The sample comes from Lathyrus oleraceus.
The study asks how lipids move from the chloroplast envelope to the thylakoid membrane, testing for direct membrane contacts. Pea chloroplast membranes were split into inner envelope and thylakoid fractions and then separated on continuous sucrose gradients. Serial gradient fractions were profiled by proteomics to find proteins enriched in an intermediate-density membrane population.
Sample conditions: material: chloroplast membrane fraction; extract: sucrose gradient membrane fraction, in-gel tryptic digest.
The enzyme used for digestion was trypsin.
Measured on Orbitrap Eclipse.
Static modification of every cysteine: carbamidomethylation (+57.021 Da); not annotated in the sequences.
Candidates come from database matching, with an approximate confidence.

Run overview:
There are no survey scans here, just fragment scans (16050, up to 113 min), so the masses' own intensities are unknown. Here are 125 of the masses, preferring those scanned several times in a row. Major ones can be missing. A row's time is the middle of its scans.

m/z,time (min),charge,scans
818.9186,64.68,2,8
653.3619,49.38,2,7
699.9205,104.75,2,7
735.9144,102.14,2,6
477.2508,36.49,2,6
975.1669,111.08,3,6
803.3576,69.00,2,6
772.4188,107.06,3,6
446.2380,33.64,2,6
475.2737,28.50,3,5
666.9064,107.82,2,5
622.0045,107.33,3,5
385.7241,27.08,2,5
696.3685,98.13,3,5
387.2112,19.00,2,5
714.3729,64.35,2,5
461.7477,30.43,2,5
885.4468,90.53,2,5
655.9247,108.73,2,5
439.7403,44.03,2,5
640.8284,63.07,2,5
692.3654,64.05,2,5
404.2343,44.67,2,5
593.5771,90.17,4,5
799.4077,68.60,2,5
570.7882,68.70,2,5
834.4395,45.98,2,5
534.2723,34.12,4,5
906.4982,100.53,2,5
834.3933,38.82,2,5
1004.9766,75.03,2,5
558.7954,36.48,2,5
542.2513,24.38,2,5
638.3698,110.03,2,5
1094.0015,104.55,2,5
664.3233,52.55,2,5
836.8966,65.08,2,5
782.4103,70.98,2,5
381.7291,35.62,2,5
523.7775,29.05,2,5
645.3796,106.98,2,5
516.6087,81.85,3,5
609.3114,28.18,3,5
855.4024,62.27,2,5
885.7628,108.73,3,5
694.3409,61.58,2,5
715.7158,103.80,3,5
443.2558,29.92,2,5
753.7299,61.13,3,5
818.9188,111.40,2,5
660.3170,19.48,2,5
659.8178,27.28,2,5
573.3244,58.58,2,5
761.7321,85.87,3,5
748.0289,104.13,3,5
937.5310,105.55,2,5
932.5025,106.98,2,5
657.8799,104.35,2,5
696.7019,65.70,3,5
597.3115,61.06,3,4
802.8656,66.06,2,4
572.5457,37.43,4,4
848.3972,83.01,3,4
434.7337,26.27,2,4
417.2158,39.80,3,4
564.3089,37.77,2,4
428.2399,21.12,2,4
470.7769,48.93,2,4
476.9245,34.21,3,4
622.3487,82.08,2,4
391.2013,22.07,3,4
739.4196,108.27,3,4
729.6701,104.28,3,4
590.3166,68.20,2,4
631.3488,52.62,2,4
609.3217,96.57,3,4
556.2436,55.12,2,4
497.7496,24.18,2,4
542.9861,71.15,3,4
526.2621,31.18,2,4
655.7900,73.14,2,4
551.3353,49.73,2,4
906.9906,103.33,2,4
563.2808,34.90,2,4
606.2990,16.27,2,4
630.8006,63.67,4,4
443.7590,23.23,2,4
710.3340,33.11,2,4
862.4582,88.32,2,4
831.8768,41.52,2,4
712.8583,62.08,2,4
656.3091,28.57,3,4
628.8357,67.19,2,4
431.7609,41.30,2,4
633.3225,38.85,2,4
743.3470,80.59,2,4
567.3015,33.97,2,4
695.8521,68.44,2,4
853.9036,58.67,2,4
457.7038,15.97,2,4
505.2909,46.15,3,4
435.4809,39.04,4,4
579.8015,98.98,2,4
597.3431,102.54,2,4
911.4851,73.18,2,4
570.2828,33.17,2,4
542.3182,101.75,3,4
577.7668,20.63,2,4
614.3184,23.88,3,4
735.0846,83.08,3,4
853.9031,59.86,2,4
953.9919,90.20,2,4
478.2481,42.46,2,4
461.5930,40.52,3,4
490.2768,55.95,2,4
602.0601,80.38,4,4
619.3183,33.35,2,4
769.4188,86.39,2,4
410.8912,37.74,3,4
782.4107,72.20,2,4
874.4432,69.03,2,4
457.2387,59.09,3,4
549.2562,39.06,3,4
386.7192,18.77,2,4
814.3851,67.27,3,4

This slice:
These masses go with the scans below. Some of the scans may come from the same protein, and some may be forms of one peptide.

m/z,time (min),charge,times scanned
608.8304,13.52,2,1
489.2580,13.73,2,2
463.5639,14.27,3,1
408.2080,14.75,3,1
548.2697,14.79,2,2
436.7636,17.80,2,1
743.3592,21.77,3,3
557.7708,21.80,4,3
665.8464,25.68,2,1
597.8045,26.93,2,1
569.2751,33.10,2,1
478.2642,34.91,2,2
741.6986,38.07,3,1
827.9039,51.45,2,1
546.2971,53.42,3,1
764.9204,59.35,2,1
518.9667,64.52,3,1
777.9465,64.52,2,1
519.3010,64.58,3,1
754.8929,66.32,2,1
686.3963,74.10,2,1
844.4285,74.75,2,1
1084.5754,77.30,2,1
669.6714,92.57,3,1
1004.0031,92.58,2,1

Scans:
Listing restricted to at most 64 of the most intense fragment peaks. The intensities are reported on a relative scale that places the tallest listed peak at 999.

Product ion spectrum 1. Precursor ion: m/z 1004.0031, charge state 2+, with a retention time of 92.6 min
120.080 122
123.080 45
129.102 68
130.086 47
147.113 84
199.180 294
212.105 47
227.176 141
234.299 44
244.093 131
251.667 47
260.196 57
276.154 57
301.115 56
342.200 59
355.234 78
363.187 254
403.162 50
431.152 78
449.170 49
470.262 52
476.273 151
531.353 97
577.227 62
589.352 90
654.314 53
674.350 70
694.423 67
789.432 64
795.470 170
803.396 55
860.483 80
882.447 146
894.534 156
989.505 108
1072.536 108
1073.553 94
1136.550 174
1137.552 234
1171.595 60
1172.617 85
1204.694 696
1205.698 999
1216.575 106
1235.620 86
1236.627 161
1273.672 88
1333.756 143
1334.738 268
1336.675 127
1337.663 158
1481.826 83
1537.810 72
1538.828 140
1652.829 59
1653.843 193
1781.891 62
Annotation: y1 +K 147.113 | y2 +E 276.154 | y3 +S 363.187 | y4 +I 476.273 | y5 +L 589.352 | y7 +EA 789.432 | y8 +A 860.483 | y9 +E 989.505 | y10 +M[+15.9949] 1136.550 | y11 +V 1235.620 | y12 +T 1336.675 | b2 +LL 227.176 | b3 +D 342.200 | y1-H2O 129.102 | y1-NH3 130.086 | b6-NH3 654.314 | a2 199.180 | y10 isotope 1137.552
Likeliest peptide: LLDSNQTVM[+15.9949]EAEALISEK
Probability correct: 0.99
Competing matches: -
Likely co-fragmented peptide: LIQDGFEPNVVTYGTILK (2+, m/z 1004.04): y2 260.196 | b3 355.234 | b4 470.262 | y5 531.353 | b6 674.350 | b7 803.396 | y8 894.534 | y11 1204.694

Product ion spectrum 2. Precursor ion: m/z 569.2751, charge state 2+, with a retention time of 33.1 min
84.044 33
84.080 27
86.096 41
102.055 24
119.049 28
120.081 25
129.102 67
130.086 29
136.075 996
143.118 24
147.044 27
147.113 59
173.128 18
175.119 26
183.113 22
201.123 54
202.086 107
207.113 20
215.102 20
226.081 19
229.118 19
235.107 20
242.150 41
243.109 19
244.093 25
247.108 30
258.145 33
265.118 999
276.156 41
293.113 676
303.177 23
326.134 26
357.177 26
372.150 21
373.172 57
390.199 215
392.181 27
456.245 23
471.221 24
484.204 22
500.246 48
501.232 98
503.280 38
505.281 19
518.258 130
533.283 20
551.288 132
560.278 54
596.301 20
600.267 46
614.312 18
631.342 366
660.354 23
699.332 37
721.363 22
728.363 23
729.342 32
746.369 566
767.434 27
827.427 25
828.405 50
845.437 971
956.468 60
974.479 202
Annotation: y1 +K 147.113 | y2 +E 276.156 | y3 +N 390.199 | y4 +Q 518.258 | y5 +L 631.342 | y6 +D 746.369 | y7 +V 845.437 | y8 +E 974.479 | b2 +YE 293.113 | b3 +V 392.181 | y1-H2O 129.102 | y1-NH3 130.086 | y2-H2O 258.145 | y3-NH3 373.172 | y4-H2O 500.246 | y4-NH3 501.232 | y5-NH3 614.312 | y6-H2O 728.363 | y6-NH3 729.342 | y7-H2O 827.427 | y7-NH3 828.405 | y8-H2O 956.468 | a2 265.118 | int(EV-CO) 201.123 | int(VD) 215.102 | int(NE-H2O) 226.081 | int(EV) 229.118 | int(LQ) 242.150 | int(QN) 243.109 | int(NE) 244.093 | int(DLQ) 357.177 | int(QNE) 372.150 | int(VDLQ) 456.245 | int(DLQN) 471.221 | immonium E-H2O 84.044 | immonium K-NH3 84.080 | immonium L/I 86.096 | immonium E 102.055 | immonium Y 136.075
Likeliest peptide: YEVDLQNEK
Probability correct: 0.99
Competing matches: -

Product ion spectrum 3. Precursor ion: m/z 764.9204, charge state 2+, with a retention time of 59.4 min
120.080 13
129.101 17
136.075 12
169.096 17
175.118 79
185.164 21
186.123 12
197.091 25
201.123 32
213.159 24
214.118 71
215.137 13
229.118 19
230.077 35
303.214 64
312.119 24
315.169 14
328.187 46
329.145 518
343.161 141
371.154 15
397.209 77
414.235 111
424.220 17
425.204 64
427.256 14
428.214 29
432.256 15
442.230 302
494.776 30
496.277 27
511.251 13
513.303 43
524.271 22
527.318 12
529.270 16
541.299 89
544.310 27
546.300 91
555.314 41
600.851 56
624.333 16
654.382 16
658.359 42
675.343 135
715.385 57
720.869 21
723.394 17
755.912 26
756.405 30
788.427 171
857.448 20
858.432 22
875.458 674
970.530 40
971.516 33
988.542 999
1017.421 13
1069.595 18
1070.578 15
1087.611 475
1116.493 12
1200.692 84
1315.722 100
Annotation: y1 +R 175.118 | y2 +K 303.214 | y3 +E 432.256 | y4 +N 546.300 | y5 +E 675.343 | y6 +L 788.427 | y7 +S 875.458 | y8 +L 988.542 | y8++ 494.776 | y9 +V 1087.611 | y9++ 544.310 | y10 +L 1200.692 | y10++ 600.851 | y11 +D 1315.722 | y11++ 658.359 | y12++ +N 715.385 | b2 +VN 214.118 | b3 +D 329.145 | b4 +L 442.230 | b5 +V 541.299 | b6 +L 654.382 | y4-NH3 529.270 | y7-H2O 857.448 | y7-NH3 858.432 | y8-H2O 970.530 | y8-NH3 971.516 | y9-H2O 1069.595 | y9-NH3 1070.578 | b2-NH3 197.091 | b3-NH3 312.119 | b4-H2O 424.220 | b4-NH3 425.204 | b5-NH3 524.271 | a2 186.123 | a4 414.235 | a5 513.303 | p-H2O++ 755.912 | p-NH3++ 756.405 | int(LV-CO) 185.164 | int(LS) 201.123 | int(LV) 213.159 | int(DL) 229.118 | int(ND) 230.077 | int(DLV) 328.187 | int(NDL) 343.161
Likeliest peptide: VNDLVLSLENEKR
Probability correct: 0.99
Competing matches: -

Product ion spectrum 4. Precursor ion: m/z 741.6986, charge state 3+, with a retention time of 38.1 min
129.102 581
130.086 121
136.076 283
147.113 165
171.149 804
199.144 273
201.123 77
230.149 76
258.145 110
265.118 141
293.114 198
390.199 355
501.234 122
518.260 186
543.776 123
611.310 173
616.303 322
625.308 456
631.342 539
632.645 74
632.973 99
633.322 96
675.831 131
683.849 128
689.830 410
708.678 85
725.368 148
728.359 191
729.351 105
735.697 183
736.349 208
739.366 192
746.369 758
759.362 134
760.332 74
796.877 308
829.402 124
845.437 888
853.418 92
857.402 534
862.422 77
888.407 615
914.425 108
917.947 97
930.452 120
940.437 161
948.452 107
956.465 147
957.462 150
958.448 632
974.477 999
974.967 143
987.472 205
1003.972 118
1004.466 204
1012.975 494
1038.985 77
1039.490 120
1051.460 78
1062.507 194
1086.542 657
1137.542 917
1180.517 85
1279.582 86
Compared with scan 2, this peptide measures about 1085.54 Da heavier. The peaks in common include that scan's y1, y3, y4, y5, y6, y7 and y8.
Annotation: y1 +K 147.113 | y3 +NE 390.199 | y4 +Q 518.260 | y5 +L 631.342 | y6 +D 746.369 | y7 +V 845.437 | y8 +E 974.477 | y9 +Y 1137.542 | y10++ +K 633.322 | y11++ +T 683.849 | y15++ 948.452 | y16++ +E 1012.975 | y17++ +V 1062.507 | y17+++ 708.678 | b2 +VV 199.144 | b6 728.359 | b7 +E 857.402 | b8 +T 958.448 | b9 +K 1086.542 | b9++ 543.776 | b10++ +Y 625.308 | b11++ +E 689.830 | b12++ +V 739.366 | b13++ +D 796.877 | b14++ +L 853.418 | b17++ +QNE 1038.985 | y1-H2O 129.102 | y1-NH3 130.086 | y2-H2O 258.145 | y4-NH3 501.234 | y8-H2O 956.465 | y8-NH3 957.462 | y16-H2O++ 1003.972 | y16-NH3++ 1004.466 | b8-H2O 940.437 | b10-H2O++ 616.303 | a2 171.149 | a7 829.402 | a8 930.452 | p-H2O+++ 735.697 | int(TK) 230.149 | int(YE-CO) 265.118 | int(YE) 293.114 | immonium Y 136.076 | b17++ isotope 1039.490
Likeliest peptide: VVEERDETKYEVDLQNEK
Probability correct: 0.99
Competing matches: -

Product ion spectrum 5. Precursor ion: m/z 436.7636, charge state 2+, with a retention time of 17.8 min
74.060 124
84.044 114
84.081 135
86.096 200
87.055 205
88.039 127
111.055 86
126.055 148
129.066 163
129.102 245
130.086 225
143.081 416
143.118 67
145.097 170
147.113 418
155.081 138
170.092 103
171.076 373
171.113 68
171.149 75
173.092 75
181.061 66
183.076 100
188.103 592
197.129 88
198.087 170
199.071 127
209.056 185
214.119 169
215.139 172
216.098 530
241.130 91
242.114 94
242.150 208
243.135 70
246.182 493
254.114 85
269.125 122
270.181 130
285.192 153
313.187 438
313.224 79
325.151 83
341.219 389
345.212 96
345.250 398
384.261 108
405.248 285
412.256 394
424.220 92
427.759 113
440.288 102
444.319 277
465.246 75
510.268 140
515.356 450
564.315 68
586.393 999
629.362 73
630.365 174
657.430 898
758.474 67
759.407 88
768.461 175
Annotation: y1 +K 147.113 | y2 +V 246.182 | y3 +V 345.250 | y4 +V 444.319 | y5 +A 515.356 | y6 +A 586.393 | y7 +A 657.430 | y8 +T 758.474 | b2 +NT 216.098 | y1-H2O 129.102 | y1-NH3 130.086 | b2-H2O 198.087 | b2-NH3 199.071 | b3-H2O 269.125 | b6-H2O 510.268 | a1 87.055 | a2 188.103 | p-H2O++ 427.759 | int(AA) 143.081 | int(AV-CO) 143.118 | int(TA-CO) 145.097 | int(TA-H2O) 155.081 | int(AV) 171.113 | int(TA) 173.092 | int(AAA) 214.119 | int(AAV) 242.150 | int(AVV) 270.181 | int(AAAV) 313.187 | int(AAVV) 341.219 | immonium T 74.060 | immonium K-NH3 84.081
Likeliest peptide: NTAAAVVVK
Probability correct: 0.99
Competing matches: -

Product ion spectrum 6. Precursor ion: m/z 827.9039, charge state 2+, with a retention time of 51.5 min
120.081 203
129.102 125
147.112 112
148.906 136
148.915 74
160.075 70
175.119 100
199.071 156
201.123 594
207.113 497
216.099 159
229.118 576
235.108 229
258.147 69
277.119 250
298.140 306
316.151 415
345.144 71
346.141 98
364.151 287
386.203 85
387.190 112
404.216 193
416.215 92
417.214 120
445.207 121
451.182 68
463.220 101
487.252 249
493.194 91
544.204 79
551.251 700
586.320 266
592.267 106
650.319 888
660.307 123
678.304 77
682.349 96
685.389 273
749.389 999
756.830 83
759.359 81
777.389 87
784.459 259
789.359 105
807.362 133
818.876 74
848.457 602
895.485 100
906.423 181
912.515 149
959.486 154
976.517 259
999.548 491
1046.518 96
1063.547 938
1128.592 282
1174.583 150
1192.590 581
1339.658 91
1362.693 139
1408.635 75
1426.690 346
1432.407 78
Annotation: y1 +K 147.112 | y3 +QE 404.216 | y4 +M[+15.9949] 551.251 | y5 +V 650.319 | y6 +V 749.389 | y7 +V 848.457 | y8 +Q 976.517 | y9 +S 1063.547 | y10 +E 1192.590 | y11 +F 1339.658 | y12 +S 1426.690 | b2 +VE 229.118 | b3 +S 316.151 | b4 +F 463.220 | b5 +E 592.267 | b7 +SQ 807.362 | b8 +V 906.423 | y1-H2O 129.102 | y2-H2O 258.147 | y3-H2O 386.203 | y3-NH3 387.190 | y4-CH4SO 487.252 | y5-CH4SO 586.320 | y6-CH4SO 685.389 | y7-CH4SO 784.459 | y7-NH3++ 416.215 | y8-CH4SO 912.515 | y8-NH3 959.486 | y9-CH4SO 999.548 | y9-NH3 1046.518 | y10-CH4SO 1128.592 | y10-H2O 1174.583 | y12-CH4SO 1362.693 | b3-H2O 298.140 | b4-H2O 445.207 | a2 201.123 | int(SF-CO) 207.113 | int(SQ) 216.099 | int(SF) 235.108 | int(FE) 277.119 | int(ESQ) 345.144 | int(ESF-H2O) 346.141 | int(ESF) 364.151 | int(SFES) 451.182 | int(ESFE) 493.194 | immonium F 120.081
Likeliest peptide: VESFESQVVVM[+15.9949]QEK
Probability correct: 0.99
Competing matches: -

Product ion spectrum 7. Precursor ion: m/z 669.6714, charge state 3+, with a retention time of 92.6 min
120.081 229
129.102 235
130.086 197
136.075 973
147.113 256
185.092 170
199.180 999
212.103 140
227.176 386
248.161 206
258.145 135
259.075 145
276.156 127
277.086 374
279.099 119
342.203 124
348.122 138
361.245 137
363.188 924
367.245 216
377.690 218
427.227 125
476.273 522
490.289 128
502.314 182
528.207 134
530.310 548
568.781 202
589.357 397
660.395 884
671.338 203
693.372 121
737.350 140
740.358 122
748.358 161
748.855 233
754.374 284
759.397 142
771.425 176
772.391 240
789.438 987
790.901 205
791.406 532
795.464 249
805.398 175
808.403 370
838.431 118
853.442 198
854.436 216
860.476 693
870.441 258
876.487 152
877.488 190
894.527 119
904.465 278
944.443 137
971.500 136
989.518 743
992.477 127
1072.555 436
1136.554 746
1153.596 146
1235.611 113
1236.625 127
The same neutral mass as scan 1, at another charge and at about the same time. The peaks in common include that scan's y3, y4, y5, y7, y8, y9, y10 and y11.
Annotation: y1 +K 147.113 | y2 +E 276.156 | y3 +S 363.188 | y4 +I 476.273 | y5 +L 589.357 | y6 +A 660.395 | y7 +E 789.438 | y8 +A 860.476 | y9 +E 989.518 | y10 +M[+15.9949] 1136.554 | y10++ 568.781 | y11 +V 1235.611 | b2 +LL 227.176 | b3 +D 342.203 | b6 +SNQ 671.338 | b7 +T 772.391 | y1-H2O 129.102 | y1-NH3 130.086 | y2-H2O 258.145 | y7-H2O 771.425 | y9-H2O 971.500 | y10-CH4SO 1072.555 | b7-H2O 754.374 | b8-H2O 853.442 | a2 199.180 | int(M[+15.9949]E-H2O) 259.075 | int(M[+15.9949]E) 277.086 | int(M[+15.9949]EA) 348.122
Likeliest peptide: LLDSNQTVM[+15.9949]EAEALISEK
Probability correct: 0.99
Competing matches: -
Likely co-fragmented peptide: RPIYYDEGTRPM[+15.9949]LYDEGLEITK (4+, m/z 669.58): y2 248.161 | y3 361.245 | b3 367.245 | y4 490.289 | b4 530.310 | b5 693.372 | b6 808.403 | y8 904.465

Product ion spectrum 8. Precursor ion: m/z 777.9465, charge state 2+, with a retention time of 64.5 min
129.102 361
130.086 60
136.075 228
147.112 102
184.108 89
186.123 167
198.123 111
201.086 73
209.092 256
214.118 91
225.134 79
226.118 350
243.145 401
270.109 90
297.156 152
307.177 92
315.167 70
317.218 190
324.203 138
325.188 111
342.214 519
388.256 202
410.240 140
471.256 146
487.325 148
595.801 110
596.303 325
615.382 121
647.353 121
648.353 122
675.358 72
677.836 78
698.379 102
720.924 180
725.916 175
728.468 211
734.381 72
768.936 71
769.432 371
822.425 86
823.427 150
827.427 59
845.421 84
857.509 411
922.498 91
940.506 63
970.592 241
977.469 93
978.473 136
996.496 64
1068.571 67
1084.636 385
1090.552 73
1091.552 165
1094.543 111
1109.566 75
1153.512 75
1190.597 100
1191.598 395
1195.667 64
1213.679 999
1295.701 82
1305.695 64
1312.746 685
Annotation: y1 +K 147.112 | y3 +GL 317.218 | y4 +A 388.256 | y5 +V 487.325 | y6 +Q 615.382 | y7 +L 728.468 | y8 +E 857.509 | y9 +L 970.592 | y10 +N 1084.636 | y11 +E 1213.679 | y12 +V 1312.746 | y13++ +K 720.924 | b2 +NK 243.145 | b3 +V 342.214 | b4 +E 471.256 | b6 +NL 698.379 | b7 +E 827.427 | b8 +L 940.506 | b9 +Q 1068.571 | b12 +VAG 1295.701 | b12++ 648.353 | y1-H2O 129.102 | y1-NH3 130.086 | y11-H2O 1195.667 | b2-H2O 225.134 | b2-NH3 226.118 | b3-H2O 324.203 | b3-NH3 325.188 | b8-H2O 922.498 | p-H2O++ 768.936 | p-NH3++ 769.432
Likeliest peptide: NKVENLELQVAGLK
Probability correct: 0.99
Competing matches: -

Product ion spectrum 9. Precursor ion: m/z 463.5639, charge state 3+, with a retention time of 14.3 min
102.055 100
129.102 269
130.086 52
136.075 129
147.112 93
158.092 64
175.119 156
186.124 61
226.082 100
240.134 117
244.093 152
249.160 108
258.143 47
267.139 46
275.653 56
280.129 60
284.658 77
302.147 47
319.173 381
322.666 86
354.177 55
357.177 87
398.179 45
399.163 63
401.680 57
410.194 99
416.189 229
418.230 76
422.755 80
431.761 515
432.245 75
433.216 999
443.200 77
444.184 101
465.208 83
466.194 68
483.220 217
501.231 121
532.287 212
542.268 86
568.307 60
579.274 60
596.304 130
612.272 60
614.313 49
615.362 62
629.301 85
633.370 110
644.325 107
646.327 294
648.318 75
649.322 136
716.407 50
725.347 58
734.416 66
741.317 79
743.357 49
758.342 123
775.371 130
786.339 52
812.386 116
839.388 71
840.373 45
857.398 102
Annotation: y1 +R 175.119 | y3 +GS 319.173 | y4 +N 433.216 | y5 +V 532.287 | y6 +N 646.327 | y7 +E 775.371 | b2 +EK 258.143 | b4 +NE 501.231 | b5 +I 614.313 | b6 +E 743.357 | b7 +N 857.398 | y1-NH3 158.092 | y3-NH3 302.147 | y4-NH3 416.189 | y6-NH3 629.301 | y7-NH3 758.342 | b2-H2O 240.134 | b3-H2O 354.177 | b4-H2O 483.220 | b5-H2O 596.304 | b6-H2O 725.347 | b7-H2O 839.388 | b7-NH3 840.373 | a1 102.055 | int(NE-H2O) 226.082 | int(NE) 244.093 | int(NEI) 357.177
Likeliest peptide: EKNEIENVNGSR
Probability correct: 0.99
Competing matches: -

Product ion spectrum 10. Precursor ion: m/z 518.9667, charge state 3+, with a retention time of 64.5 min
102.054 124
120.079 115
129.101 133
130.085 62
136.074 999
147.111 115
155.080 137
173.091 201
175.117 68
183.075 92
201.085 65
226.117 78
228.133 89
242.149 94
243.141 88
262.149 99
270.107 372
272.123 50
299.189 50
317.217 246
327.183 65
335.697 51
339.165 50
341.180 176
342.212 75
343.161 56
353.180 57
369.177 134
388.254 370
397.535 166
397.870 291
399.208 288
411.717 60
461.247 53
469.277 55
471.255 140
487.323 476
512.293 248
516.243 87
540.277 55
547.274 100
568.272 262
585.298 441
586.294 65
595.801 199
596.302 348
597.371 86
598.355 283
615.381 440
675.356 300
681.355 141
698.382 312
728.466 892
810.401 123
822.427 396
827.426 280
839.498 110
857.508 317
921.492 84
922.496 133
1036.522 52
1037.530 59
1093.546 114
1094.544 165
Same neutral mass as scan 8, in a different charge state and at about the same time. Shared peaks include scan 8's b7, y1, y3, y4, y5, y6, y7 and y8.
Annotation: y1 +K 147.111 | y3 +GL 317.217 | y4 +A 388.254 | y5 +V 487.323 | y6 +Q 615.381 | y7 +L 728.466 | y8 +E 857.508 | b2 +NK 243.141 | b3 +V 342.212 | b4 +E 471.255 | b5 +N 585.298 | b6 +L 698.382 | b7 +E 827.426 | y1-H2O 129.101 | y1-NH3 130.085 | y6-NH3 598.355 | y8-H2O 839.498 | b2-NH3 226.117 | b5-NH3 568.272 | b6-NH3 681.355 | b6-NH3++ 341.180 | b7-NH3 810.401 | b8-H2O 922.496 | int(NL) 228.133 | int(LQ) 242.149 | int(VEN) 343.161 | immonium E 102.054
Likeliest peptide: NKVENLELQVAGLK
Probability correct: 0.99
Competing matches: -

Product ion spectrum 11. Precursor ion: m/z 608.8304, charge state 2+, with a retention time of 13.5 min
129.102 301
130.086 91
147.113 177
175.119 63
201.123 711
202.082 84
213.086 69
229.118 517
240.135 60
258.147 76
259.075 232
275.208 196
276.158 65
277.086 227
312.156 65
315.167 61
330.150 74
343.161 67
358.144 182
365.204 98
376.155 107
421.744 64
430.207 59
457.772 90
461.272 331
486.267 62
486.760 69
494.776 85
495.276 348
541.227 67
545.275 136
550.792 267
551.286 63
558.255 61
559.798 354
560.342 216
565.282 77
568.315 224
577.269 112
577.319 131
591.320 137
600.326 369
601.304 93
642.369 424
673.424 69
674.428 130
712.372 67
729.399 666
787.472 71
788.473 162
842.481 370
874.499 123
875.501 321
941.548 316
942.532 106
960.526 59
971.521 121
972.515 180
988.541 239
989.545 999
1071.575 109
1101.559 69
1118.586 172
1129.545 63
Annotation: y1 +K 147.113 | y2 +K 275.208 | y4 +GE 461.272 | y5 +V 560.342 | y6 +L 673.424 | y7 +N 787.472 | y8 +S 874.499 | y9 +N 988.541 | y9++ 494.776 | b2 +VE 229.118 | b3 +N 343.161 | y1-H2O 129.102 | y1-NH3 130.086 | y9-NH3 971.521 | a2 201.123 | a3 315.167
Likeliest peptide: VENSNLVGEKK
Probability correct: 0.99
Competing matches: -

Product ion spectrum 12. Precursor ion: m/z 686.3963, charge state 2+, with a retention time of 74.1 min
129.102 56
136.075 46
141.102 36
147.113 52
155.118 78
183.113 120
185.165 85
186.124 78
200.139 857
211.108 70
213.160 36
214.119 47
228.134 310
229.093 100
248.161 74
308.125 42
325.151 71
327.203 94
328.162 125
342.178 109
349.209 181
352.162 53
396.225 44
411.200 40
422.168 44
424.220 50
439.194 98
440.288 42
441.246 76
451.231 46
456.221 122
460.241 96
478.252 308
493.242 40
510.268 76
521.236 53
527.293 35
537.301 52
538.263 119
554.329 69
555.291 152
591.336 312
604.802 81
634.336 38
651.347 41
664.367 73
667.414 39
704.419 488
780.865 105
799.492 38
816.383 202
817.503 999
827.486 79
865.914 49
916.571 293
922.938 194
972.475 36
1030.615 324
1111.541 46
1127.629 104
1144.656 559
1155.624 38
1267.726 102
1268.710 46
Annotation: y1 +K 147.113 | y2 +T 248.161 | y3 +T 349.209 | y4 +E 478.252 | y5 +I 591.336 | y6 +L 704.419 | y7 +L 817.503 | y8 +V 916.571 | y9 +N 1030.615 | y10 +N 1144.656 | b2 +NL 228.134 | b3 +N 342.178 | b4 +N 456.221 | b5 +V 555.291 | y1-H2O 129.102 | y4-H2O 460.241 | y7-H2O 799.492 | y10-NH3 1127.629 | b2-NH3 211.108 | b3-NH3 325.151 | b4-NH3 439.194 | b5-NH3 538.263 | b6-NH3 651.347 | a2 200.139 | a5 527.293 | int(VL-CO) 185.165 | int(NV-CO) 186.124 | int(VL) 213.160 | int(NV) 214.119 | int(NN) 229.093 | int(NVL) 327.203 | int(NNV) 328.162 | int(NVLL) 440.288 | int(LNNV) 441.246
Likeliest peptide: NLNNVLLIETTK
Probability correct: 0.99
Competing matches: -

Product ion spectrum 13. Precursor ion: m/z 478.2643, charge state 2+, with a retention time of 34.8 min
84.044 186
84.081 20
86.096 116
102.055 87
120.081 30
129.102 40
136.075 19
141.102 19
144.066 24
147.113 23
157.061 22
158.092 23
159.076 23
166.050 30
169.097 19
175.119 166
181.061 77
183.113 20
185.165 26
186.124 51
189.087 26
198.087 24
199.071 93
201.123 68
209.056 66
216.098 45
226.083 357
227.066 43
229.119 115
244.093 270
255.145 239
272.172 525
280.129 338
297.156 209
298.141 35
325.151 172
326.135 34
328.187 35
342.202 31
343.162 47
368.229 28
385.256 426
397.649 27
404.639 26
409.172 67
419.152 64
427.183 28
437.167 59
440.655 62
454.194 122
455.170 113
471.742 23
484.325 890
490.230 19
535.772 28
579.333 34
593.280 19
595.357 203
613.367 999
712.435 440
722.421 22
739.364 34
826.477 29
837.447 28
Annotation: y1 +R 175.119 | y2 +P 272.172 | y3 +I 385.256 | y4 +V 484.325 | y5 +E 613.367 | y6 +V 712.435 | y7 +N 826.477 | b2 +EN 244.093 | b3 +V 343.162 | y1-NH3 158.092 | y2-NH3 255.145 | y3-NH3 368.229 | y5-H2O 595.357 | b2-H2O 226.083 | b2-NH3 227.066 | b3-H2O 325.151 | b3-NH3 326.135 | b4-H2O 454.194 | a1 102.055 | a2 216.098 | int(VE-CO) 201.123 | int(VE) 229.119 | int(VEV) 328.187 | int(EVI) 342.202 | immonium E-H2O 84.044 | immonium L/I 86.096
Likeliest peptide: ENVEVIPR
Probability correct: 0.99
Competing matches: -

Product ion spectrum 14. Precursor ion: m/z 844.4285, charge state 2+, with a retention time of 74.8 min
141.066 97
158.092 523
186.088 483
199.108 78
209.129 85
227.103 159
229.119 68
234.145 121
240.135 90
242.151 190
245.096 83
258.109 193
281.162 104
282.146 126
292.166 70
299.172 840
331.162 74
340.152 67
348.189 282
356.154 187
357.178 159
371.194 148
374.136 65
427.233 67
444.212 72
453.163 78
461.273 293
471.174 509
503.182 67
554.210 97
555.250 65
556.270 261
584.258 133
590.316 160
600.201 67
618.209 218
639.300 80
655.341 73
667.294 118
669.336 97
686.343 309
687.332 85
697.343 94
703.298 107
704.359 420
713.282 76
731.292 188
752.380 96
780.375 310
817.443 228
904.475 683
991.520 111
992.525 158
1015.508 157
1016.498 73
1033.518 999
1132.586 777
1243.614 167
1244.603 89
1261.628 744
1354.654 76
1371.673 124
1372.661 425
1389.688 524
Annotation: y2 +SK 234.145 | y3 +N 348.189 | y4 +L 461.273 | y5 +E 590.316 | y6 +N 704.359 | y7 +L 817.443 | y8 +S 904.475 | y9 +E 1033.518 | y10 +V 1132.586 | y11 +E 1261.628 | y12 +Q 1389.688 | b2 +NA 186.088 | b3 +I 299.172 | b4 +Q 427.233 | b5 +E 556.270 | b6 +V 655.341 | y3-NH3 331.162 | y6-H2O 686.343 | y6-NH3 687.332 | y9-H2O 1015.508 | y9-NH3 1016.498 | y11-H2O 1243.614 | y11-NH3 1244.603 | y12-H2O 1371.673 | y12-NH3 1372.661 | b3-H2O 281.162 | b3-NH3 282.146 | a2 158.092 | int(EV) 229.119 | int(IQ) 242.151 | int(QE) 258.109 | int(QEV) 357.178 | int(IQE) 371.194 | int(ESLN) 444.212
Likeliest peptide: NAIQEVESLNELNSK
Probability correct: 0.99
Competing matches: -

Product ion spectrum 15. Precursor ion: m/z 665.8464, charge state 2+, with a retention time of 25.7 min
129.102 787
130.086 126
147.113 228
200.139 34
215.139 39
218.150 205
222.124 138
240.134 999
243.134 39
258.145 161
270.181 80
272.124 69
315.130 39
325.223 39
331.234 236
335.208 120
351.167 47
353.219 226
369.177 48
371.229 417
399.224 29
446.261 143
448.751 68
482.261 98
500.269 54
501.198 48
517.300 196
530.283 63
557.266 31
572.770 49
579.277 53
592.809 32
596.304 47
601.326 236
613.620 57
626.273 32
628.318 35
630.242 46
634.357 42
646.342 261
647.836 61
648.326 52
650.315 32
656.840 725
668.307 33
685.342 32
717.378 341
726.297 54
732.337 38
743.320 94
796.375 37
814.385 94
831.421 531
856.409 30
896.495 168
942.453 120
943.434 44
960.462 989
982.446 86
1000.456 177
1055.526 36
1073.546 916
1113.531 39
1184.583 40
Annotation: y1 +K 147.113 | y2 +A 218.150 | y3 +L 331.234 | y4 +D 446.261 | y5 +A 517.300 | y6 +E 646.342 | y7 +A 717.378 | y8 +N 831.421 | y9 +E 960.462 | y10 +I 1073.546 | y11++ +K 601.326 | b2 +EK 258.145 | b3 +I 371.229 | b4 +E 500.269 | b7 +NAE 814.385 | b9 +AD 1000.456 | b10 +L 1113.531 | b11 +A 1184.583 | y1-H2O 129.102 | y1-NH3 130.086 | y2-H2O 200.139 | y9-H2O 942.453 | y9-NH3 943.434 | y10-H2O 1055.526 | y11-NH3++ 592.809 | b2-H2O 240.134 | b3-H2O 353.219 | b4-H2O 482.261 | b5-H2O 596.304 | b7-H2O 796.375 | b9-H2O 982.446 | p-H2O++ 656.840 | int(IE-CO) 215.139 | int(IE) 243.134 | int(AEA) 272.124 | int(ENA) 315.130
Likeliest peptide: EKIENAEADLAK
Probability correct: 0.99
Competing matches: -

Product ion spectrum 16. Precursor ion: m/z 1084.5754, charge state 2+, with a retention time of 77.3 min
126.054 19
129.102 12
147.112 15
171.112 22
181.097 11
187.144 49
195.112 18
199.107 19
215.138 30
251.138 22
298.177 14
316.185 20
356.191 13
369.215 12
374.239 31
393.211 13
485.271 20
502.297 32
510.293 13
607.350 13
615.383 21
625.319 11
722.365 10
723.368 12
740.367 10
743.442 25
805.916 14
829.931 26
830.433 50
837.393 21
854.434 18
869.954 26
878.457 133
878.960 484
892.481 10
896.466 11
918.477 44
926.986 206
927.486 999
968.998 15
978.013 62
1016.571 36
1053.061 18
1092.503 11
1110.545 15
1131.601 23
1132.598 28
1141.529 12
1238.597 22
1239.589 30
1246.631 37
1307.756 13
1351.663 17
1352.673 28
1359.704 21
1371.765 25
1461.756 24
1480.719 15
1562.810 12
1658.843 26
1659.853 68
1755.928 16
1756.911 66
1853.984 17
Annotation: y1 +K 147.112 | y3 +NL 374.239 | y4 +Q 502.297 | y5 +I 615.383 | y6 +Q 743.442 | y9 +SSV 1016.571 | y10 +D 1131.601 | y11 +D 1246.631 | y12 +I 1359.704 | y15 +PTT 1658.843 | y15++ 829.931 | y16 +P 1755.928 | y16++ 878.457 | y17++ +P 926.986 | b2 +TL 215.138 | b3 +T 316.185 | b5 +PP 510.293 | b6 +P 607.350 | b12 1239.589 | y1-H2O 129.102 | y4-NH3 485.271 | y13-NH3++ 722.365 | y16-NH3++ 869.954 | y17-NH3++ 918.477 | y18-NH3++ 968.998 | b3-H2O 298.177 | a2 187.144 | int(IQN) 356.191 | int(TPPP) 393.211 | int(PPTTID) 625.319 | y15++ isotope 830.433 | y10 isotope 1132.598
Likeliest peptide: TLTPPPTTIDDSSVQIQNLK
Probability correct: 0.99
Competing matches: -

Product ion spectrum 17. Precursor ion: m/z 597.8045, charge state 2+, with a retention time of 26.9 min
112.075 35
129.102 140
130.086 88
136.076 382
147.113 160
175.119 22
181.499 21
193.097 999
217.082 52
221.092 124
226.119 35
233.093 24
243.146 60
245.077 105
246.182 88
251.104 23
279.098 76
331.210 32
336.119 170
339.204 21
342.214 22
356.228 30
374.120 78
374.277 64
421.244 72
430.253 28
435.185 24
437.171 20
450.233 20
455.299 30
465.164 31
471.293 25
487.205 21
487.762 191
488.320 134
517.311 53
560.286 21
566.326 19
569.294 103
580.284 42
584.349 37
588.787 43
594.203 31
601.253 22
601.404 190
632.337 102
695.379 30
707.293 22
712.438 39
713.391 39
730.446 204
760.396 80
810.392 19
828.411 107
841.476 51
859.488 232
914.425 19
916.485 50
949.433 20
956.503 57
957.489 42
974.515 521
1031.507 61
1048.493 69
Annotation: y1 +K 147.113 | y2 +V 246.182 | y3 +K 374.277 | y4 +N 488.320 | y5 +L 601.404 | y6 +E 730.446 | y7 +E 859.488 | y7++ 430.253 | y8 +D 974.515 | y8++ 487.762 | y9++ +Y 569.294 | b2 +GY 221.092 | b3 +D 336.119 | b4 +E 465.164 | b5 +E 594.203 | b6 +L 707.293 | b8 +NK 949.433 | b9 +V 1048.493 | y1-H2O 129.102 | y1-NH3 130.086 | y4-NH3 471.293 | y6-H2O 712.438 | y7-H2O 841.476 | y7-H2O++ 421.244 | y8-H2O 956.503 | y8-NH3 957.489 | y9-H2O++ 560.286 | a2 193.097 | a4 437.171 | int(DE-CO) 217.082 | int(NK) 243.146 | int(DE) 245.077 | int(YD-CO) 251.104 | int(YD) 279.098 | int(NKV) 342.214 | int(LNK) 356.228 | int(DEE) 374.120 | int(LNKV) 455.299 | int(DEEL) 487.205 | immonium Y 136.076
Likeliest peptide: GYDEELNKVK
Probability correct: 0.99
Competing matches: -

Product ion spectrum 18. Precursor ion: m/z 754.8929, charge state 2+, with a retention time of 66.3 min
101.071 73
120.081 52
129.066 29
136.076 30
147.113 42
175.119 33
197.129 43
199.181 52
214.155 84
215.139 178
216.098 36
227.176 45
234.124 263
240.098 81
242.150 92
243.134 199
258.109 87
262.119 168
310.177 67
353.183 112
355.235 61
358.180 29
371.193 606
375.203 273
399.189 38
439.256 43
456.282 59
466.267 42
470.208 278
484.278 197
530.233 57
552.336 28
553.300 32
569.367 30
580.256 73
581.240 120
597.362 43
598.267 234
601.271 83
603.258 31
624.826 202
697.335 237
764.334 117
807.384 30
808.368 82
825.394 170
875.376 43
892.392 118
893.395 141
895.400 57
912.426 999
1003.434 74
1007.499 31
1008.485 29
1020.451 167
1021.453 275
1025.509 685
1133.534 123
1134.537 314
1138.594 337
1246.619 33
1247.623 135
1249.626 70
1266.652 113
Annotation: y1 +K 147.113 | y2 +Y 310.177 | y3 +C 470.208 | y4 +Q 598.267 | y5 +V 697.335 | y6 +Q 825.394 | y7 +S 912.426 | y8 +L 1025.509 | y9 +L 1138.594 | y10 +Q 1266.652 | b2 +IE 243.134 | b3 +Q 371.193 | b4 +L 484.278 | b5 +L 597.362 | y4-H2O 580.256 | y4-NH3 581.240 | y6-NH3 808.368 | y7-NH3 895.400 | y8-H2O 1007.499 | y8-NH3 1008.485 | y10-NH3 1249.626 | y10-H2O++ 624.826 | b3-H2O 353.183 | b4-H2O 466.267 | a2 215.139 | a4 456.282 | a5 569.367 | int(LL-CO) 199.181 | int(QL-CO) 214.155 | int(SQ) 216.098 | int(LL) 227.176 | int(EQ-H2O) 240.098 | int(QL) 242.150 | int(EQ) 258.109 | int(QLL) 355.235 | immonium Q 101.071 | immonium Y 136.076
Likeliest peptide: IEQLLSQVQCYK
Probability correct: 0.99
Competing matches: -

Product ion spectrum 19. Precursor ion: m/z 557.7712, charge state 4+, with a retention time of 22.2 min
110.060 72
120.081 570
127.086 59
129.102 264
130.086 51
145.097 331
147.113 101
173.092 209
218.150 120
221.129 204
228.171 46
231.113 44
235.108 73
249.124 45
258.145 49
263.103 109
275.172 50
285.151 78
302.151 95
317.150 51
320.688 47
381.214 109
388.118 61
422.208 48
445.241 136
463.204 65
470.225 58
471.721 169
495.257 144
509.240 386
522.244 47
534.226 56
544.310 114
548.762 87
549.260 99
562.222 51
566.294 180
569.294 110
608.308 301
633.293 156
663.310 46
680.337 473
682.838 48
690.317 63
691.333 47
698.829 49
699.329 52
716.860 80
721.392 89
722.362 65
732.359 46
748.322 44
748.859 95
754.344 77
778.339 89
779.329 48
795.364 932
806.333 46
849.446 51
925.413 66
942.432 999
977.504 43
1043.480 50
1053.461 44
Annotation: y1 +K 147.113 | y2 +Q 275.172 | y3 +M[+15.9949] 422.208 | y4 +S 509.240 | y5 +V 608.308 | y6 +L 721.392 | y7 +Q 849.446 | y8 +Q 977.504 | b2 +VK 228.171 | b11++ 690.317 | b12++ +Q 754.344 | y1-H2O 129.102 | y1-NH3 130.086 | y2-NH3 258.145 | y4-CH4SO 445.241 | y5-CH4SO 544.310
Likeliest peptide: VKEEM[+31.9898]VDEMKQQLVSM[+15.9949]QK
Probability correct: 0.45
Competing matches: VKEEMVDEM[+31.9898]KQQLVSM[+15.9949]QK 0.40
Positional isomers that this scan does not fully resolve.

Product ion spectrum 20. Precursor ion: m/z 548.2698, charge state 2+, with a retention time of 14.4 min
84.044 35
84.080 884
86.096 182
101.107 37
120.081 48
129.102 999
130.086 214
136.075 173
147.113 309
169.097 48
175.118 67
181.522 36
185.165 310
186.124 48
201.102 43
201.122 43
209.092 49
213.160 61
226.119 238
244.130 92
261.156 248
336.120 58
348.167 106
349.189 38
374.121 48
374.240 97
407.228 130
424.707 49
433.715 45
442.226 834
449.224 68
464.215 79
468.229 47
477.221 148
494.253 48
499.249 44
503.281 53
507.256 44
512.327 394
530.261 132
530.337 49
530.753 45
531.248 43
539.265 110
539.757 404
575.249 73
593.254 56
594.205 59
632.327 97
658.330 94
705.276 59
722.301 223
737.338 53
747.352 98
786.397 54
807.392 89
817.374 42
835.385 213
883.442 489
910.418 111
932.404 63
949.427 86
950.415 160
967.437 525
Annotation: y1 +K 147.113 | y2 +N 261.156 | y3 +L 374.240 | y4 +E 503.281 | y5 +E 632.327 | y6 +D 747.352 | y7 +Y 910.418 | y8 +G 967.437 | b2 +KG 186.124 | b3 +Y 349.189 | b4 +D 464.215 | b5 +E 593.254 | b6 +E 722.301 | b7 +L 835.385 | b8 +N 949.427 | y1-H2O 129.102 | y1-NH3 130.086 | y2-NH3 244.130 | y8-NH3 950.415 | b2-NH3 169.097 | b5-H2O 575.249 | b6-NH3 705.276 | b7-H2O 817.374 | b8-NH3 932.404 | a1 101.107 | a7 807.392 | p-H2O++ 539.265 | p-NH3++ 539.757 | int(GYD) 336.120 | int(DEE) 374.121 | immonium E-H2O 84.044 | immonium K-NH3 84.080 | immonium L/I 86.096 | immonium Y 136.075
Likeliest peptide: KGYDEELNK
Probability correct: 0.99
Competing matches: -

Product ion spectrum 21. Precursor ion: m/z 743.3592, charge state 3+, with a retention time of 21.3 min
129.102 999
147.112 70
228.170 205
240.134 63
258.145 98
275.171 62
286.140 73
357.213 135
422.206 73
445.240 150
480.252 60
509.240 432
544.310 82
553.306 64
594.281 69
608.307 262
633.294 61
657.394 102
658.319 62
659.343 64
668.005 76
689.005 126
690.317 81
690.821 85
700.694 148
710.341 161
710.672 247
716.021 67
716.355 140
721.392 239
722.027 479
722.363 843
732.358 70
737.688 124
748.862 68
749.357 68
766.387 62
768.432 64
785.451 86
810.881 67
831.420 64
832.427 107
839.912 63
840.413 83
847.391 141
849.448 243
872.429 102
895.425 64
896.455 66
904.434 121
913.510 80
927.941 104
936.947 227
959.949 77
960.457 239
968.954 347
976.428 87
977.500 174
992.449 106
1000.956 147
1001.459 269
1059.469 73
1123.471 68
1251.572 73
Annotation: y1 +K 147.112 | y2 +Q 275.171 | y3 +M[+15.9949] 422.206 | y4 +S 509.240 | y5 +V 608.307 | y6 +L 721.392 | y7 +Q 849.448 | y8 +Q 977.500 | y9++ +K 553.306 | y16++ 1000.956 | b2 +VK 228.170 | b3 +E 357.213 | b6 +EMV 716.355 | b9 +DEM[+31.9898] 1123.471 | b10 +K 1251.572 | b11++ +Q 690.317 | b13++ +QL 810.881 | y1-H2O 129.102 | y2-NH3 258.145 | y4-CH4SO 445.240 | y5-CH4SO 544.310 | y6-CH4SO 657.394 | y7-CH4SO 785.451 | y7-NH3 832.427 | y8-CH4SO 913.510 | y8-H2O++ 480.252 | y11-NH3++ 690.821 | y16-CH4SO++ 968.954 | y16-NH3++ 992.449 | b15-NH3++ 895.425 | p-CH4SO+++ 722.027 | p-NH3+++ 737.688 | p-CH4SO+++ isotope 722.363 | y16++ isotope 1001.459
Likeliest peptide: VKEEMVDEM[+31.9898]KQQLVSM[+15.9949]QK
Probability correct: 0.65
Competing matches: VKEEM[+31.9898]VDEMKQQLVSM[+15.9949]QK 0.20
Positional isomers that this scan does not fully resolve.

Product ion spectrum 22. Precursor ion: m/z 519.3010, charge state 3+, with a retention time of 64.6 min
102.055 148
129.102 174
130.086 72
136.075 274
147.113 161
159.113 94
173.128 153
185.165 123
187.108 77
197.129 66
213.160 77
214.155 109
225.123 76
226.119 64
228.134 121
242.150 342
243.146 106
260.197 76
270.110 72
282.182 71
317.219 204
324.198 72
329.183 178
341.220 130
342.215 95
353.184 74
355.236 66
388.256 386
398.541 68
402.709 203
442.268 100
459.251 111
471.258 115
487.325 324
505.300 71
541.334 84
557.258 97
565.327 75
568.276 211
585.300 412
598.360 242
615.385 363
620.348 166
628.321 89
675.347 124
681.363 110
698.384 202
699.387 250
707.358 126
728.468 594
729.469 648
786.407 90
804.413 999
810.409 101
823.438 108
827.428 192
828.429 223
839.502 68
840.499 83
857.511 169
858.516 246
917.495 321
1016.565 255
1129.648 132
Annotation: y1 +K 147.113 | y2 +L 260.197 | y3 +G 317.219 | y3++ 159.113 | y4 +A 388.256 | y5 +V 487.325 | y6 +Q 615.385 | y7 +L 728.468 | y8 +E 857.511 | b2 +NK 243.146 | b3 +V 342.215 | b4 +E 471.258 | b5 +N 585.300 | b6 +L 698.384 | b7 +E 827.428 | y1-H2O 129.102 | y1-NH3 130.086 | y6-NH3 598.360 | y8-H2O 839.502 | b2-NH3 226.119 | b5-NH3 568.276 | b6-NH3 681.363 | int(VAG) 228.134 | int(AGL) 242.150 | int(LQV) 341.220 | immonium E 102.055 | b6 isotope 699.387 | y7 isotope 729.469 | b7 isotope 828.429 | y8-H2O isotope 840.499 | y8 isotope 858.516
Likeliest peptide: NKVENLELQVAGLK selected as M+1
Probability correct: 0.99
Competing matches: -

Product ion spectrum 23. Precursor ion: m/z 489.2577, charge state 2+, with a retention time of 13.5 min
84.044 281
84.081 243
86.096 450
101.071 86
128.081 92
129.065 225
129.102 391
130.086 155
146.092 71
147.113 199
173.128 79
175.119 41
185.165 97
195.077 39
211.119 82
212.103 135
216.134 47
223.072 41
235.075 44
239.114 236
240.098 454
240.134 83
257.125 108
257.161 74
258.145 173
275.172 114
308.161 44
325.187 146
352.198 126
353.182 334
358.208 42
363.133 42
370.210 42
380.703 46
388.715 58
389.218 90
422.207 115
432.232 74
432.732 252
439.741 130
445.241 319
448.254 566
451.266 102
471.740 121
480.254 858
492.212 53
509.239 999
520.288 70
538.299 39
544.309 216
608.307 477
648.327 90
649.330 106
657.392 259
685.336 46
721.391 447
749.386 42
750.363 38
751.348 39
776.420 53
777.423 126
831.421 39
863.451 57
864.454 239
Annotation: y1 +K 147.113 | y2 +Q 275.172 | y3 +M[+15.9949] 422.207 | y4 +S 509.239 | y5 +V 608.307 | y6 +L 721.391 | b2 +QQ 257.125 | b3 +L 370.210 | y1-H2O 129.102 | y1-NH3 130.086 | y2-H2O 257.161 | y2-NH3 258.145 | y3-CH4SO 358.208 | y4-CH4SO 445.241 | y4-NH3 492.212 | y5-CH4SO 544.309 | y6-CH4SO 657.392 | b2-H2O 239.114 | b2-NH3 240.098 | b3-H2O 352.198 | b3-NH3 353.182 | b4-H2O 451.266 | b5-H2O 538.299 | b6-H2O 685.336 | a1 101.071 | p-H2O++ 480.254 | int(SM[+15.9949]) 235.075 | int(SM[+15.9949]Q) 363.133 | immonium Q-NH3 84.044 | immonium K-NH3 84.081 | immonium L/I 86.096
Likeliest peptide: QQLVSM[+15.9949]QK
Probability correct: 0.99
Competing matches: -

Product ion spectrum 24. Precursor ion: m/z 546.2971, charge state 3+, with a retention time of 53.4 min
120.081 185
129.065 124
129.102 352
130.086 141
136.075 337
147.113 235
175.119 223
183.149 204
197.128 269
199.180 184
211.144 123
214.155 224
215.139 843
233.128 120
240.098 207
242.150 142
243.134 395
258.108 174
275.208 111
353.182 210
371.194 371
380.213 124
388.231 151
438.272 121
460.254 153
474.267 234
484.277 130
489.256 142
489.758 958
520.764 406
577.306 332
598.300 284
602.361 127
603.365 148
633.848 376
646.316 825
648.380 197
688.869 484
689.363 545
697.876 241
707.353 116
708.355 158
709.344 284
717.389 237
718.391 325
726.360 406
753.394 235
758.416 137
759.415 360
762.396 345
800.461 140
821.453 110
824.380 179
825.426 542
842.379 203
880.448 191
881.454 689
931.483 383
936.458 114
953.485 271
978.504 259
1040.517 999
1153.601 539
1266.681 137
Against scan 18, this peptide measures about 128.10 Da heavier. Shared peaks include scan 18's b2, b3, b4 and y1. Moved by the same mass: scan 18's y2 to 438.272 (y3 here), y3 to 598.300 (y4 here), y4 to 726.360 (y5 here), y5 to 825.426 (y6 here), y6 to 953.485 (y7 here).
Annotation: y1 +K 147.113 | y2 +K 275.208 | y3 +Y 438.272 | y4 +C 598.300 | y5 +Q 726.360 | y6 +V 825.426 | y7 +Q 953.485 | y8 +S 1040.517 | y8++ 520.764 | y9 +L 1153.601 | y9++ 577.306 | y10 +L 1266.681 | y10++ 633.848 | y11++ +Q 697.876 | y12++ +E 762.396 | b2 +IE 243.134 | b3 +Q 371.194 | b4 +L 484.277 | y1-H2O 129.102 | y1-NH3 130.086 | y7-NH3 936.458 | y11-H2O++ 688.869 | y11-NH3++ 689.363 | y12-H2O++ 753.394 | b3-H2O 353.182 | a2 215.139 | int(QL-CO) 214.155 | int(EQ-H2O) 240.098 | int(QL) 242.150 | int(EQ) 258.108 | immonium Y 136.075
Likeliest peptide: IEQLLSQVQCYKK
Probability correct: 0.99
Competing matches: -
Likely co-fragmented peptide: LPYDTIGGVR (2+, m/z 545.80): y1 175.119 | b2 211.144 | y4 388.231 | y6 602.361 | y7 717.389 | y8 880.448

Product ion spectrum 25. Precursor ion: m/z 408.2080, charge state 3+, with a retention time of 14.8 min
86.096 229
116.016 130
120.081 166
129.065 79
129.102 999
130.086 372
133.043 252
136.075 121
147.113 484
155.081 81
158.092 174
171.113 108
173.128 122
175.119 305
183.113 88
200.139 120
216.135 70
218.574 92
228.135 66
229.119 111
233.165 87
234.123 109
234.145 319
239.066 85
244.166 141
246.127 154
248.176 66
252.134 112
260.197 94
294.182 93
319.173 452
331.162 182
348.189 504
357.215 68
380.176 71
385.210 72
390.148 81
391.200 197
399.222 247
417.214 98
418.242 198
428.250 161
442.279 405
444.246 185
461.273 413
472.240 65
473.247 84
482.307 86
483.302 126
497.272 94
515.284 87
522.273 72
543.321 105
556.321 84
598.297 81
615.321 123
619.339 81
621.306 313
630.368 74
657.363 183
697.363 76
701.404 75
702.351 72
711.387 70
Annotation: y1 +K 147.113 | y2 +S 234.145 | y3 +N 348.189 | y4 +I 461.273 | y5 +C 621.306 | b2 +AK 200.139 | b4 +LD 428.250 | b5 +S 515.284 | y1-H2O 129.102 | y1-NH3 130.086 | y2-H2O 216.135 | y3-NH3 331.162 | y4-NH3 444.246 | b2-NH3 183.113 | b5-H2O 497.272 | int(KLD) 357.215 | immonium L/I 86.096 | immonium C(cam) 133.043
Likeliest peptide: AKLDSSCINSK
Probability correct: 0.99
Competing matches: -

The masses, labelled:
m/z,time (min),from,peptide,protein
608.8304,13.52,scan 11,VENSNLVGEKK,Uncharacterized protein (A0A9D4WBJ9)
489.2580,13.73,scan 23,QQLVSM[+15.9949]QK,Uncharacterized protein (A0A9D4WBJ9)
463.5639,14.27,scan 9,EKNEIENVNGSR,Uncharacterized protein (A0A9D4WBJ9)
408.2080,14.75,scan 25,AKLDSSCINSK,Uncharacterized protein (A0A9D4WBJ9)
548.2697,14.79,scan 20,KGYDEELNK,Uncharacterized protein (A0A9D4WBJ9)
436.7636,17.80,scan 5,NTAAAVVVK,Uncharacterized protein (A0A9D4WBJ9)
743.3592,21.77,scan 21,VKEEMVDEM[+31.9898]KQQLVSM[+15.9949]QK (site uncertain),Uncharacterized protein (A0A9D4WBJ9)
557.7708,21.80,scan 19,VKEEM[+31.9898]VDEMKQQLVSM[+15.9949]QK (site uncertain),Uncharacterized protein (A0A9D4WBJ9)
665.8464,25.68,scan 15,EKIENAEADLAK,Uncharacterized protein (A0A9D4WBJ9)
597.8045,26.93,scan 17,GYDEELNKVK,Uncharacterized protein (A0A9D4WBJ9)
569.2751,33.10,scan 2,YEVDLQNEK,Uncharacterized protein (A0A9D4WBJ9)
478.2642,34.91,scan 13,ENVEVIPR,Uncharacterized protein (A0A9D4WBJ9)
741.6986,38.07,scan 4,VVEERDETKYEVDLQNEK,Uncharacterized protein (A0A9D4WBJ9)
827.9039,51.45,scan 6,VESFESQVVVM[+15.9949]QEK,Uncharacterized protein (A0A9D4WBJ9)
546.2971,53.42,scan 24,IEQLLSQVQCYKK,Uncharacterized protein (A0A9D4WBJ9)
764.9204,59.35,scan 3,VNDLVLSLENEKR,Uncharacterized protein (A0A9D4WBJ9)
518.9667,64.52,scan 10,NKVENLELQVAGLK,Uncharacterized protein (A0A9D4WBJ9)
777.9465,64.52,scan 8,NKVENLELQVAGLK,Uncharacterized protein (A0A9D4WBJ9)
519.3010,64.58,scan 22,NKVENLELQVAGLK selected as M+1,Uncharacterized protein (A0A9D4WBJ9)
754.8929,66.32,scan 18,IEQLLSQVQCYK,Uncharacterized protein (A0A9D4WBJ9)
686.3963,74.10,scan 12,NLNNVLLIETTK,Uncharacterized protein (A0A9D4WBJ9)
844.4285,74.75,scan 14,NAIQEVESLNELNSK,Uncharacterized protein (A0A9D4WBJ9)
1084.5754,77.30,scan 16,TLTPPPTTIDDSSVQIQNLK,Uncharacterized protein (A0A9D4WBJ9)
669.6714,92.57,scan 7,LLDSNQTVM[+15.9949]EAEALISEK,Uncharacterized protein (A0A9D4WBJ9)
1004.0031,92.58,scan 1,LLDSNQTVM[+15.9949]EAEALISEK,Uncharacterized protein (A0A9D4WBJ9)

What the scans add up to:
- Scans 1, 2, 3, 4, 5, 6, 7, 8, 9, 10, 11, 12, 13, 14, 15, 16, 17, 18, 19, 20, 21, 22, 23, 24 and 25: 21 peptides of Uncharacterized protein (KIW84_064008, A0A9D4WBJ9). These scans cover residues 18-49, 57-74, 103-133, 190-201, 252-262, 357-371, 380-406, 420-430, 504-529, 574-584, 592-608 and 635-652 of its 686 residues.